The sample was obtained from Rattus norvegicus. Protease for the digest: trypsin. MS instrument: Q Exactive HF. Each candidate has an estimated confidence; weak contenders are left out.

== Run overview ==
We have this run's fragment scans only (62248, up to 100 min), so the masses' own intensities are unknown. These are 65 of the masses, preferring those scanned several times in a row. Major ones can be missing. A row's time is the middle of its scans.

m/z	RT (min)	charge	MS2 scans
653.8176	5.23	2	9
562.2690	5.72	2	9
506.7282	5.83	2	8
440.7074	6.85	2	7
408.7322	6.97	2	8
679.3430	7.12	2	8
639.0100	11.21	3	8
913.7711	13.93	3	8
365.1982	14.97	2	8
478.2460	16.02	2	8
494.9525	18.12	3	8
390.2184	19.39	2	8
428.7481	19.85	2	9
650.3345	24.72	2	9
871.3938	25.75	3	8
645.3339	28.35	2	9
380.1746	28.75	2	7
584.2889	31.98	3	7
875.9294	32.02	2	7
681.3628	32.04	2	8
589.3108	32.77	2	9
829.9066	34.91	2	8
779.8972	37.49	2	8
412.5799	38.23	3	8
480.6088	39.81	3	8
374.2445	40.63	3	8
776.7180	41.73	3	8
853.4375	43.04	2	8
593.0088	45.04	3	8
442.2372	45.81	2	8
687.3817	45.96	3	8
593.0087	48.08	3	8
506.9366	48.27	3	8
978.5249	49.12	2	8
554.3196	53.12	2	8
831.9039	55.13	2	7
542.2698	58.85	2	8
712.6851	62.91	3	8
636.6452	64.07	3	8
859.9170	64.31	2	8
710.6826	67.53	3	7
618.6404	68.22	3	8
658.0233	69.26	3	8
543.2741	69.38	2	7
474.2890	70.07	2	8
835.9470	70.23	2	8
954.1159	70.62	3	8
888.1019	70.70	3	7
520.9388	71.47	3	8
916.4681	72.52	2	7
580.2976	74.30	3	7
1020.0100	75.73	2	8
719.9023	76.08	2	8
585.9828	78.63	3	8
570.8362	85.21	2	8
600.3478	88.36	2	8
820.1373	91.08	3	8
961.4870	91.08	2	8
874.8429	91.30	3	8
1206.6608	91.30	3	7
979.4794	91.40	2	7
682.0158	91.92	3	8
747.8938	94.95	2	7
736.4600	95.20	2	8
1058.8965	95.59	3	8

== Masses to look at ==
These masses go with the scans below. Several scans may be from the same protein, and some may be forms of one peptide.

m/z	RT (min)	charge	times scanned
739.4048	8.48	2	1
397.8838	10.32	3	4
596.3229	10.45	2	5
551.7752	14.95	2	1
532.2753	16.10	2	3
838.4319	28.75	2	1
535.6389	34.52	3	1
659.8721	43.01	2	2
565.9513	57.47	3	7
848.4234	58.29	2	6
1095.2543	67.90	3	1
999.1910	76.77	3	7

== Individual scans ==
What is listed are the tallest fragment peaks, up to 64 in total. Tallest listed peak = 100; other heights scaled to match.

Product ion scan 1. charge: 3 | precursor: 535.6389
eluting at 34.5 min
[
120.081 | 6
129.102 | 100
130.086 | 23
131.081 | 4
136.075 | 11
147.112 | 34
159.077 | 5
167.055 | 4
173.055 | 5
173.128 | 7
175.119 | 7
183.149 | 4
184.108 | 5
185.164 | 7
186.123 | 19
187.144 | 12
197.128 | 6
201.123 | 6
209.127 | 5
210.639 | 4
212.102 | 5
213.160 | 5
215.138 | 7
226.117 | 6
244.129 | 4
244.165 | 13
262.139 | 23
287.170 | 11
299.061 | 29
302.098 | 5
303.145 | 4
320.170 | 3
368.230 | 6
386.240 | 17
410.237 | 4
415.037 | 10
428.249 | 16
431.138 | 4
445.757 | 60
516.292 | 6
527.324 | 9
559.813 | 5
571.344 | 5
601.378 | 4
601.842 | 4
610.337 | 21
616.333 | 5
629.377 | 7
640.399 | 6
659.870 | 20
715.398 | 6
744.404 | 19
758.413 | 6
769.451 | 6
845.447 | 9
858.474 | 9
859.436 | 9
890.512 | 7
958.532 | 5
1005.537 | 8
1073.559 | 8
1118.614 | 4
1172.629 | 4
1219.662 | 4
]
Annotated peaks: 129.102 y1-18, 130.086 y1-17, 131.081 a2, 136.075 imm(Y), 147.112 y1, 159.077 b2, 244.129 y2-18, 262.139 y2, 287.170 b3, 368.230 b4-18, 386.240 b4, 445.757 y7^2, 516.292 int(YRPV), 559.813 y9^2, 571.344 y5, 610.337 y10^2, 659.870 y11^2, 715.398 b7, 890.512 y7, 1005.537 y8, 1118.614 y9, 1219.662 y10
Possible identities:
  TGKVTLDYRPVIDK 99%
From: Succinate dehydrogenase [ubiquinone] flavoprotein subunit, mitochondrial (Sdha, Q920L2)

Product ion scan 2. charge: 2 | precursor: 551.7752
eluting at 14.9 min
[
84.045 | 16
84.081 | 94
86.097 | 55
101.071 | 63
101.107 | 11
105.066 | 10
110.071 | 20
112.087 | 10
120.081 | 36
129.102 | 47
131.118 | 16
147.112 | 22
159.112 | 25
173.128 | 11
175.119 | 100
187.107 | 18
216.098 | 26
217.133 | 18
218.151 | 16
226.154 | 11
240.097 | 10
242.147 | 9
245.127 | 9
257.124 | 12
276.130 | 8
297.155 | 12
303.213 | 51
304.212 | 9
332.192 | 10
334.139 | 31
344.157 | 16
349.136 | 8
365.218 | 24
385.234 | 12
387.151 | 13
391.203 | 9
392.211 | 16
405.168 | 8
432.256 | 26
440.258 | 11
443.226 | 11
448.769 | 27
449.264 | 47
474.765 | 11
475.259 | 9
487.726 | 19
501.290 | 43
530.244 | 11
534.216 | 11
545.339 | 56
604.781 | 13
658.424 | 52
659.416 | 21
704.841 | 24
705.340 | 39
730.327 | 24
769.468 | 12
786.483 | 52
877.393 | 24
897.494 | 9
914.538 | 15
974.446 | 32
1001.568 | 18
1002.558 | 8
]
Annotated peaks: 84.045 imm(E-18), 84.081 imm(K-17), 101.107 a1, 110.071 imm(H), 112.087 imm(R-17), 120.081 imm(F), 175.119 y1, 226.154 b2, 487.726 y7^2, 530.244 y3, 730.327 y5, 877.393 y6, 974.446 y7
Possible identities:
  KPFAEHW(+31.99)R 90%
From: Succinate dehydrogenase [ubiquinone] flavoprotein subunit, mitochondrial (Sdha, Q920L2)

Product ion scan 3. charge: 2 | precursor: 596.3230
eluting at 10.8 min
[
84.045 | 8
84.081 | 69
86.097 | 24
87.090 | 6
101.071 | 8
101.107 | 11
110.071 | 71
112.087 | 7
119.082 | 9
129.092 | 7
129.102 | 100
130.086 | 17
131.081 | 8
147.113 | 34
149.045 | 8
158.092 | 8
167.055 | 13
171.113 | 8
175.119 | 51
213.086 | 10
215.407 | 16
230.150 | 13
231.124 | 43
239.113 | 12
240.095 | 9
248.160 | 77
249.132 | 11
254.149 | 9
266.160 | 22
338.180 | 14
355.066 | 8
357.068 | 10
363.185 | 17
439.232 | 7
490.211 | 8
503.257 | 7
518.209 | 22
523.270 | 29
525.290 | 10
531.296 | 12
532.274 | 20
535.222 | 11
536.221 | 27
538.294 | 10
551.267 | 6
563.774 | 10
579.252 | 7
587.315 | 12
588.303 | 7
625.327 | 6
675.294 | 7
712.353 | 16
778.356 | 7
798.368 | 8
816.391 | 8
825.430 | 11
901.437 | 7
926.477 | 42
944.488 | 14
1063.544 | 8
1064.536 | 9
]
Annotated peaks: 84.081 imm(K-17), 86.097 imm(L/I), 101.107 a1, 110.071 imm(H), 129.102 y1-18, 130.086 y1-17, 147.113 y1, 230.150 y2-18, 239.113 int(HT), 248.160 y2, 249.132 b2-17, 266.160 b2, 363.185 y3, 439.232 int(HTLS), 523.270 b9^2, 532.274 y9^2, 587.315 precursor-18^2, 625.327 y5, 712.353 y6, 825.430 y7, 926.477 y8, 944.488 b8, 1063.544 y9
Possible identities:
  KHTLSYVDTK 99%
From: Succinate dehydrogenase [ubiquinone] flavoprotein subunit, mitochondrial (Sdha, Q920L2)

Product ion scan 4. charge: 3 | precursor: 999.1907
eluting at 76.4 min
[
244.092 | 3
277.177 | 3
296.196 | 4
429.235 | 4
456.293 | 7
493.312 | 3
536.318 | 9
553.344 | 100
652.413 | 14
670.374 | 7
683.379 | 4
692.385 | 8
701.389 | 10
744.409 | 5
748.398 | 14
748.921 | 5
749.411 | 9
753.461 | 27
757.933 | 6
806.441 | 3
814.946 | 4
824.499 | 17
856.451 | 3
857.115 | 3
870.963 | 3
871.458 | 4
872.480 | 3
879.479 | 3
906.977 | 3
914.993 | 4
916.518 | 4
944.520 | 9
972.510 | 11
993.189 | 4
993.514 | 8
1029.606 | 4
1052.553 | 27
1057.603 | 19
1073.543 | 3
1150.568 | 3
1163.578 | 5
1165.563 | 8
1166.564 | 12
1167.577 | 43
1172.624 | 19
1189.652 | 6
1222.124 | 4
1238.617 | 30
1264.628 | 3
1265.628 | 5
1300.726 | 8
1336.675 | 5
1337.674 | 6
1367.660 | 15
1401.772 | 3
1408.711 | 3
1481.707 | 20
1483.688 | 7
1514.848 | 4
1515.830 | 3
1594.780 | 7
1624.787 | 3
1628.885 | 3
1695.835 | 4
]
Annotated peaks: 244.092 int(NE), 277.177 y5^2, 296.196 b3-18, 429.235 b4, 456.293 y4, 536.318 y5-17, 553.344 y5, 652.413 y6, 692.385 b12-18^2, 701.389 b12^2, 748.398 b6, 748.921 b13-18^2, 753.461 y7, 757.933 b13^2, 806.441 b14-17^2, 814.946 b14^2, 824.499 y8, 870.963 b15-17^2, 871.458 b15-17^2 M+1, 879.479 b15^2, 914.993 b16^2, 916.518 a8, 944.520 b8, 972.510 b17^2, 993.189 precursor-18^3, 993.514 precursor-17^3, 1029.606 a9, 1052.553 y9, 1057.603 b9, 1163.578 b20-18^2, 1167.577 y10, 1172.624 b10, 1238.617 y11, 1300.726 b11, 1367.660 y12, 1401.772 b12, 1481.707 y13, 1514.848 b13, 1594.780 y14, 1628.885 b14, 1695.835 y15
Possible identities:
  VTLDYRPVIDKTLNEADC(+125.05)ATVPPAIR 99%
From: Succinate dehydrogenase [ubiquinone] flavoprotein subunit, mitochondrial (Sdha, Q920L2)

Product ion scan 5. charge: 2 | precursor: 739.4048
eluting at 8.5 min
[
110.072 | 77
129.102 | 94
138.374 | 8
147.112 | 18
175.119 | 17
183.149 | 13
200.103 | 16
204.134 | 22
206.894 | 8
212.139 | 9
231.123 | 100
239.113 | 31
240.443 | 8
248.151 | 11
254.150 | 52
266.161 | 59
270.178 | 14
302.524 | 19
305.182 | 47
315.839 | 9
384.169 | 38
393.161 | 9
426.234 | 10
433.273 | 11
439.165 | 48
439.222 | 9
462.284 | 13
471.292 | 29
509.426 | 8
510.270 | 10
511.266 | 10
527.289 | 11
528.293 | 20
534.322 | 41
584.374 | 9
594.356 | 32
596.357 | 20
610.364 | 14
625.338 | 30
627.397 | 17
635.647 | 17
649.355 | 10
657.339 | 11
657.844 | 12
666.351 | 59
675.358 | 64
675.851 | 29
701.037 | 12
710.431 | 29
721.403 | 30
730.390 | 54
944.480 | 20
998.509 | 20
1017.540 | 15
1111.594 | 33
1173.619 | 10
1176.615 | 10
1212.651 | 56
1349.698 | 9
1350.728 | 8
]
Against scan 3, this peptide measures about 286.16 Da heavier. The peaks in common include that scan's b2, b8 and y1. Moved by the same mass, divided by the ion's charge: scan 3's b9^2 to 666.351 (b12^2 here), y2 to 534.322 (y5 here), y3 to 649.355 (y6 here), y6 to 998.509 (y9 here), y7 to 1111.594 (y10 here).
Annotated peaks: 110.072 imm(H), 129.102 y1-18, 147.112 y1, 204.134 y2, 239.113 int(HT), 248.151 b2-18, 266.161 b2, 305.182 y3, 433.273 y4, 462.284 b4-18, 534.322 y5, 649.355 y6, 657.339 b12-18^2, 657.844 b12-17^2, 666.351 b12^2, 675.358 y12^2, 730.390 b6, 944.480 b8, 998.509 y9, 1111.594 y10, 1173.619 b10, 1212.651 y11, 1349.698 y12
Possible identities:
  KHTLSYVDTKTGK 99%
From: Succinate dehydrogenase [ubiquinone] flavoprotein subunit, mitochondrial (Sdha, Q920L2)

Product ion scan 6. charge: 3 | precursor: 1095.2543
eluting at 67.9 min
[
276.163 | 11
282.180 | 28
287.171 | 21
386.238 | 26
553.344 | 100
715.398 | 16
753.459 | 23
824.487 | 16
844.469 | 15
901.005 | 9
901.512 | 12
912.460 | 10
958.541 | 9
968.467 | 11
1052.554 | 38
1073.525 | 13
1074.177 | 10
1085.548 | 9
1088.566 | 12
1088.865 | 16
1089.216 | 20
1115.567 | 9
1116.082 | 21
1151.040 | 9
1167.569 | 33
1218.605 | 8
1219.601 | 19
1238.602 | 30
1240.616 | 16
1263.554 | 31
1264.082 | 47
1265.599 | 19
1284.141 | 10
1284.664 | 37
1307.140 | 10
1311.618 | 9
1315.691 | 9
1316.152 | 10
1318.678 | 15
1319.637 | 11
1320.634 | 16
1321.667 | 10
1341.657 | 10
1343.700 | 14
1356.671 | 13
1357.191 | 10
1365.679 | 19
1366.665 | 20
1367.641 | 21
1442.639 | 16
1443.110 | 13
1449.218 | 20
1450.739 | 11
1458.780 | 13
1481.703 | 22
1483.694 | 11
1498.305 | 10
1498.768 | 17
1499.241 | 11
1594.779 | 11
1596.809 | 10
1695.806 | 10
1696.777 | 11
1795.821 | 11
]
Annotated peaks: 282.180 int(PAI), 287.171 b3, 386.238 b4, 553.344 y5, 715.398 b7, 753.459 y7, 824.487 y8, 844.469 b15^2, 901.005 b16^2, 901.512 b16^2 M+1, 912.460 y16^2, 1052.554 y9, 1088.566 precursor-18^3, 1115.567 b20^2, 1116.082 y20-17^2, 1167.569 y10, 1238.602 y11, 1284.141 y22^2, 1307.140 b23-17^2, 1341.657 y23^2, 1356.671 b24-17^2, 1367.641 y12, 1458.780 b13, 1481.703 y13, 1498.305 y26^2, 1594.779 y14, 1695.806 y15
Possible identities:
  TGKVTLDYRPVIDKTLNEADC(+125.05)ATVPPAIR picked at isotope +2 90%
  TGKVTLDYRPVIDKTLN(+0.98)EADC(+125.05)ATVPPAIR picked at isotope +1 5%
Either deamidation, or the instrument picked a heavier isotope.
From: Succinate dehydrogenase [ubiquinone] flavoprotein subunit, mitochondrial (Sdha, Q920L2)

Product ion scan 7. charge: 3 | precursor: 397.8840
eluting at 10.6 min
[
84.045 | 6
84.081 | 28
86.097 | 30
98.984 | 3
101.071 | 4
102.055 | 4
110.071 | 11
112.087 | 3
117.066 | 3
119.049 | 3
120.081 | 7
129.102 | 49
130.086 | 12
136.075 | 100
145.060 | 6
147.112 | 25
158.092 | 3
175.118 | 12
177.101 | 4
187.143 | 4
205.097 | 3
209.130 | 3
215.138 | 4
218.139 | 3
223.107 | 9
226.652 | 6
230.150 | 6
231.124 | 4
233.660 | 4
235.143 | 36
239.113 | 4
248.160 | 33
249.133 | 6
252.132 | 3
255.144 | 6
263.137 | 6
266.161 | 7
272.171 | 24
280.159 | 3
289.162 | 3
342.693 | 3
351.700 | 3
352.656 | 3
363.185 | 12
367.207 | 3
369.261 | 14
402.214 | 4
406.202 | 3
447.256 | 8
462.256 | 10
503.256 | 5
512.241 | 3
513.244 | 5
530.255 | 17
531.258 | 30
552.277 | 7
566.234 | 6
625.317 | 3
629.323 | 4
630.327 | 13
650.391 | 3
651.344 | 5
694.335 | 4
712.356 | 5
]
Same neutral mass as scan 3, in a different charge state and at about the same time. The peaks in common include scan 3's b2, y1, y2, y3, y5 and y6.
Annotated peaks: 84.081 imm(K-17), 86.097 imm(L/I), 110.071 imm(H), 129.102 y1-18, 130.086 y1-17, 136.075 imm(Y), 147.112 y1, 187.143 int(TL-28), 215.138 int(TL), 230.150 y2-18, 235.143 int(YV-28), 239.113 int(HT), 248.160 y2, 249.133 b2-17, 263.137 int(YV), 266.161 b2, 363.185 y3, 367.207 b3, 462.256 y4, 625.317 y5, 694.335 y6-18, 712.356 y6
Possible identities:
  KHTLSYVDTK 99%
From: Succinate dehydrogenase [ubiquinone] flavoprotein subunit, mitochondrial (Sdha, Q920L2)

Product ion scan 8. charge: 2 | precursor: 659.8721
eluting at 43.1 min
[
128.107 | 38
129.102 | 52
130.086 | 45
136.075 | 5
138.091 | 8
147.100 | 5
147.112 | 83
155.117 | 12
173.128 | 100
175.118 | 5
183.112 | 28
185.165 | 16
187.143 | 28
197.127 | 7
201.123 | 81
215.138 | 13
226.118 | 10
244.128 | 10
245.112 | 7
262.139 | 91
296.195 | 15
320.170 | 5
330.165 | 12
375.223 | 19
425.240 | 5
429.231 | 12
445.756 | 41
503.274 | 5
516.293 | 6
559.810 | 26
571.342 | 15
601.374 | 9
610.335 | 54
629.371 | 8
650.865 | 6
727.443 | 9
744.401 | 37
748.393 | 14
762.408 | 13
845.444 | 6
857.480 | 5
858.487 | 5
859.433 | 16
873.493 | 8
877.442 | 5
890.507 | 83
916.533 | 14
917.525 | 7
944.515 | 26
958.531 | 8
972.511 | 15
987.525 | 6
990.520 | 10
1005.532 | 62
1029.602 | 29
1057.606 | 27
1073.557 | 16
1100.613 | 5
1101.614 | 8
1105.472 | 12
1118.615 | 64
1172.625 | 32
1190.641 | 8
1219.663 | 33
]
Against scan 1, this peptide measures about 286.17 Da lighter. The peaks in common include that scan's y5, y7, y7^2, y8, y9, y9^2, y10 and y10^2. Shifted by that mass: that scan's b7 to 429.231 (b4 here).
Annotated peaks: 129.102 y1-18, 130.086 y1-17, 136.075 imm(Y), 147.112 y1, 173.128 a2, 183.112 b2-18, 187.143 int(TL-28), 197.127 int(PV), 201.123 b2, 215.138 int(TL), 244.128 y2-18, 245.112 y2-17, 262.139 y2, 296.195 b3-18, 320.170 int(YR), 330.165 int(TLD), 375.223 y3, 425.240 int(PVID), 429.231 b4, 445.756 y7^2, 503.274 y8^2, 516.293 int(YRPV), 559.810 y9^2, 571.342 y5, 610.335 y10^2, 650.865 precursor-18^2, 727.443 y6, 748.393 b6, 845.444 b7, 890.507 y7, 944.515 b8, 987.525 y8-18, 1005.532 y8, 1029.602 a9, 1057.606 b9, 1100.613 y9-18, 1118.615 y9, 1172.625 b10, 1219.663 y10
Possible identities:
  VTLDYRPVIDK 99%
From: Succinate dehydrogenase [ubiquinone] flavoprotein subunit, mitochondrial (Sdha, Q920L2)

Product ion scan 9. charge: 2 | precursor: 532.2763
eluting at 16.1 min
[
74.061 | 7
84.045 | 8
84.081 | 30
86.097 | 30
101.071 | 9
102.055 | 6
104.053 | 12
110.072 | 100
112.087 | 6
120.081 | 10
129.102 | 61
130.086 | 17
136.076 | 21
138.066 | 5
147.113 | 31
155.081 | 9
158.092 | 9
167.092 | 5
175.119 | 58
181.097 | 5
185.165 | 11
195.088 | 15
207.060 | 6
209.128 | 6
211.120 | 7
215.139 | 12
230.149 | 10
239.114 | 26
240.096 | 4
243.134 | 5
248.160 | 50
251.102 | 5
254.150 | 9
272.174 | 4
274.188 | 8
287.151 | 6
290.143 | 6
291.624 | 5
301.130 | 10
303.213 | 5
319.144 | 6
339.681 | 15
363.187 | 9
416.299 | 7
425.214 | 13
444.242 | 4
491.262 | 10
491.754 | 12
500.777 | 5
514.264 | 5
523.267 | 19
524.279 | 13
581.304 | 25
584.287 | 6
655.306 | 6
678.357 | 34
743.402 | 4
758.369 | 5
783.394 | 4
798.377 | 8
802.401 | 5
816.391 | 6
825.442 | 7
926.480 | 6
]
Against scan 7, this peptide measures about 128.09 Da lighter. Recurring here: that scan's y1, y2 and y3. Moved by the same mass: that scan's b3 to 239.114 (b2 here).
Annotated peaks: 74.061 imm(T), 84.081 imm(K-17), 86.097 imm(L/I), 110.072 imm(H), 129.102 y1-18, 130.086 y1-17, 136.076 imm(Y), 147.113 y1, 211.120 a2, 215.139 int(TL), 230.149 y2-18, 239.114 b2, 248.160 y2, 251.102 int(SY), 363.187 y3, 444.242 y4-18, 523.267 precursor-18^2, 584.287 b5-18, 798.377 b7-18, 816.391 b7, 825.442 y7, 926.480 y8
Possible identities:
  HTLSYVDTK 99%
From: Succinate dehydrogenase [ubiquinone] flavoprotein subunit, mitochondrial (Sdha, Q920L2)
Likely co-fragmented peptide: YHGHSMSDPGVSYR, 3+, precursor 531.57. Ions: 175.119 y1, 301.130 b2, 425.214 y3, 524.279 y4, 581.304 y5, 678.357 y6

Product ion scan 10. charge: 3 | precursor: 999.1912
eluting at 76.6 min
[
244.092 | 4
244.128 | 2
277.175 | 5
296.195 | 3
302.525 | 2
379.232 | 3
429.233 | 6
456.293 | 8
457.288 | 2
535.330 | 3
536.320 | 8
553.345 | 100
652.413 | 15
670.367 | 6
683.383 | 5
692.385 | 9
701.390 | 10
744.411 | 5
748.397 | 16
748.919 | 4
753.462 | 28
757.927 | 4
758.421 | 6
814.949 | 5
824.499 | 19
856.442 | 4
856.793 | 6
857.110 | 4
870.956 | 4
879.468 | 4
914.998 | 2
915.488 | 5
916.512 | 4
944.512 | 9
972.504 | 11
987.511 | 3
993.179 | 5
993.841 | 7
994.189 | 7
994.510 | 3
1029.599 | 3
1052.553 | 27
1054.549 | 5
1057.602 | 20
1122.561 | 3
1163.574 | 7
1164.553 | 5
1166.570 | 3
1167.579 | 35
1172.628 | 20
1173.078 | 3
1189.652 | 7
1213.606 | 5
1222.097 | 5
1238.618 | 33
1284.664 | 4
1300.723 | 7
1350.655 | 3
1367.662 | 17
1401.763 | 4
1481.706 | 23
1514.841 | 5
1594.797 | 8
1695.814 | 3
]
Same precursor as scan 4 and at about the same time. The peaks in common include scan 4's y8, y9, y10, y11, y12, y13, y14 and y15.
Annotated peaks: 244.092 int(NE), 244.128 int(DK), 277.175 y5^2, 296.195 b3-18, 379.232 int(PPAI), 429.233 b4, 456.293 y4, 536.320 y5-17, 553.345 y5, 652.413 y6, 692.385 b12-18^2, 701.390 b12^2, 748.397 b6, 748.919 b13-18^2, 753.462 y7, 757.927 b13^2, 814.949 b14^2, 824.499 y8, 870.956 b15-17^2, 879.468 b15^2, 914.998 b16^2, 944.512 b8, 972.504 b17^2, 993.179 precursor-18^3, 1052.553 y9, 1057.602 b9, 1163.574 b20-18^2, 1167.579 y10, 1172.628 b10, 1213.606 b21-17^2, 1222.097 b21^2, 1238.618 y11, 1300.723 b11, 1367.662 y12, 1401.763 b12, 1481.706 y13, 1514.841 b13, 1594.797 y14, 1695.814 y15
Possible identities:
  VTLDYRPVIDKTLNEADC(+125.05)ATVPPAIR 99%
From: Succinate dehydrogenase [ubiquinone] flavoprotein subunit, mitochondrial (Sdha, Q920L2)

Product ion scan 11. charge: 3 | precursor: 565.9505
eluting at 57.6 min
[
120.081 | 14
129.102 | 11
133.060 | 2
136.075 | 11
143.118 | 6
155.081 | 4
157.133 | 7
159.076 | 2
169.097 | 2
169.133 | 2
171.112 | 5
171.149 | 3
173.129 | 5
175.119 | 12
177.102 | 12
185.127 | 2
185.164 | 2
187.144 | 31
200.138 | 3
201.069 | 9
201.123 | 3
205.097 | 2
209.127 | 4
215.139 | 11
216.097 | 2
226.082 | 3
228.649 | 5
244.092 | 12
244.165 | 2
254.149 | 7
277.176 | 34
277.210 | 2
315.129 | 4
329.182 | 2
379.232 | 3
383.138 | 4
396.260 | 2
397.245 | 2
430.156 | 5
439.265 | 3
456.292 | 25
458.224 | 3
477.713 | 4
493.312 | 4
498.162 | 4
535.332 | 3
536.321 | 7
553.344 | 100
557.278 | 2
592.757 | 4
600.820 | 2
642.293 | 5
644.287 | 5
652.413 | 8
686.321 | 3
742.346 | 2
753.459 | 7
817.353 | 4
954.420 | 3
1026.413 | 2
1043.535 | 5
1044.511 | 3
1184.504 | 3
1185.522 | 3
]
Relative to scan 4, the neutral mass is about 1299.72 Da lighter. Shared peaks include that scan's y4, y5, y5^2, y6 and y7.
Annotated peaks: 157.133 int(AI-28), 169.097 int(PA), 173.129 int(TV-28), 175.119 y1, 185.127 int(AI), 187.144 a2, 201.123 int(TV), 215.139 b2, 216.097 int(NE-28), 226.082 int(NE-18), 228.649 y4^2, 244.092 int(NE), 277.176 y5^2, 315.129 int(NEA), 329.182 b3, 379.232 int(PPAI), 430.156 int(NEAD), 439.265 y4-17, 456.292 y4, 458.224 b4, 536.321 y5-17, 553.344 y5, 644.287 b6, 652.413 y6, 753.459 y7, 1026.413 b9-18
Possible identities:
  TLNEADC(+125.05)ATVPPAIR 99%
From: Succinate dehydrogenase [ubiquinone] flavoprotein subunit, mitochondrial (Sdha, Q920L2)

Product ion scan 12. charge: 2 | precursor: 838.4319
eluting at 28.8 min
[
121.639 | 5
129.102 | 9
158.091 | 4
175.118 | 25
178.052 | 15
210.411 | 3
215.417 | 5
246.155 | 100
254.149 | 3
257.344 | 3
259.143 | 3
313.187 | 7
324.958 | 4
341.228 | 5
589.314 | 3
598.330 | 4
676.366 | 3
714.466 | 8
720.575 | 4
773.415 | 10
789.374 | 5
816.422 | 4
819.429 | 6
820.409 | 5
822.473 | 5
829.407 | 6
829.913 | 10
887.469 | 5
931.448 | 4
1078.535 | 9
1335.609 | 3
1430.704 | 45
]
Annotated peaks: 158.091 y1-17, 175.118 y1, 246.155 y2, 341.228 b3, 598.330 b5, 789.374 y8, 816.422 b7, 829.913 precursor-17^2, 887.469 b8, 931.448 y10, 1078.535 y11, 1335.609 y13, 1430.704 b14
Possible identities:
  ALRQEFAASQAAADAR 90%
From: Mitochondrial import inner membrane translocase subunit TIM16 (Magmas-ps1, Q6EIX2)

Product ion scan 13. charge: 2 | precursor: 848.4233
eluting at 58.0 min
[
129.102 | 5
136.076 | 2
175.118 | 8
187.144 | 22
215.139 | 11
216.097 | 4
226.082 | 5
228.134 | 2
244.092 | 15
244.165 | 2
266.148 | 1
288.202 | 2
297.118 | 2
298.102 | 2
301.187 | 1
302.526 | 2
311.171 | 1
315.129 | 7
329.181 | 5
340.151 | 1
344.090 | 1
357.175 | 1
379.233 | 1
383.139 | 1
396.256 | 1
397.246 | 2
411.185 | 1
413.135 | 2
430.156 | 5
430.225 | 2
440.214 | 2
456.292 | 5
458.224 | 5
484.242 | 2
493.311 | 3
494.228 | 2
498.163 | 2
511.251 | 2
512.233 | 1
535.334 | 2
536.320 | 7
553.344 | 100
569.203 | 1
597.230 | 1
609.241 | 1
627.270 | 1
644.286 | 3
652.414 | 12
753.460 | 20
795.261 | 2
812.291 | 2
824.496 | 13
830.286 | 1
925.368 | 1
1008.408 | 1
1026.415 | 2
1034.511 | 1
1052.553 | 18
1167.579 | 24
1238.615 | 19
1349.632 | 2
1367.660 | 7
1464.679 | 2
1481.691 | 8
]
The same neutral mass as scan 11, in a different charge state and at about the same time. The peaks in common include that scan's b3, b4, b6, y1, y4, y5, y6 and y7.
Annotated peaks: 175.118 y1, 187.144 a2, 215.139 b2, 216.097 int(NE-28), 226.082 int(NE-18), 228.134 int(LN), 244.092 int(NE), 266.148 int(PPA), 288.202 y2, 297.118 int(NEA-18), 301.187 a3, 311.171 b3-18, 315.129 int(NEA), 329.181 b3, 344.090 int(DC(+125.05)), 357.175 int(LNE), 379.233 int(PPAI), 430.156 int(NEAD), 440.214 b4-18, 456.292 y4, 458.224 b4, 511.251 b5-18, 512.233 b5-17, 536.320 y5-17, 553.344 y5, 644.286 b6, 652.414 y6, 753.460 y7, 824.496 y8, 925.368 b8-18, 1026.415 b9-18, 1052.553 y9, 1167.579 y10, 1238.615 y11, 1367.660 y12, 1464.679 y13-17, 1481.691 y13
Possible identities:
  TLNEADC(+125.05)ATVPPAIR 99%
From: Succinate dehydrogenase [ubiquinone] flavoprotein subunit, mitochondrial (Sdha, Q920L2)

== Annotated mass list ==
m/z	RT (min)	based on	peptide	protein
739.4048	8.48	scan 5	KHTLSYVDTKTGK	Sdha
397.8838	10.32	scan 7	KHTLSYVDTK	Sdha
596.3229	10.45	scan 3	KHTLSYVDTK	Sdha
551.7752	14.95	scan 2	KPFAEHW(+31.99)R	Sdha
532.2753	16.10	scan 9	HTLSYVDTK	Sdha
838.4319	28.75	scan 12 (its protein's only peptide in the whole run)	ALRQEFAASQAAADAR	Magmas-ps1 (rests on one peptide)
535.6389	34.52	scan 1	TGKVTLDYRPVIDK	Sdha
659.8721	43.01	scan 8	VTLDYRPVIDK	Sdha
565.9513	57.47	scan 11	TLNEADC(+125.05)ATVPPAIR	Sdha
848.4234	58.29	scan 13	TLNEADC(+125.05)ATVPPAIR	Sdha
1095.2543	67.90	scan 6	TGKVTLDYRPVIDKTLNEADC(+125.05)ATVPPAIR picked at isotope +2	Sdha
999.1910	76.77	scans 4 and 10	VTLDYRPVIDKTLNEADC(+125.05)ATVPPAIR	Sdha

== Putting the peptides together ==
- Scans 1, 2, 3, 4, 5, 6, 7, 8, 9, 10, 11 and 13: 9 peptides of Succinate dehydrogenase [ubiquinone] flavoprotein subunit, mitochondrial (Sdha, Q920L2). These scans cover residues 608-654 of its 656 residues.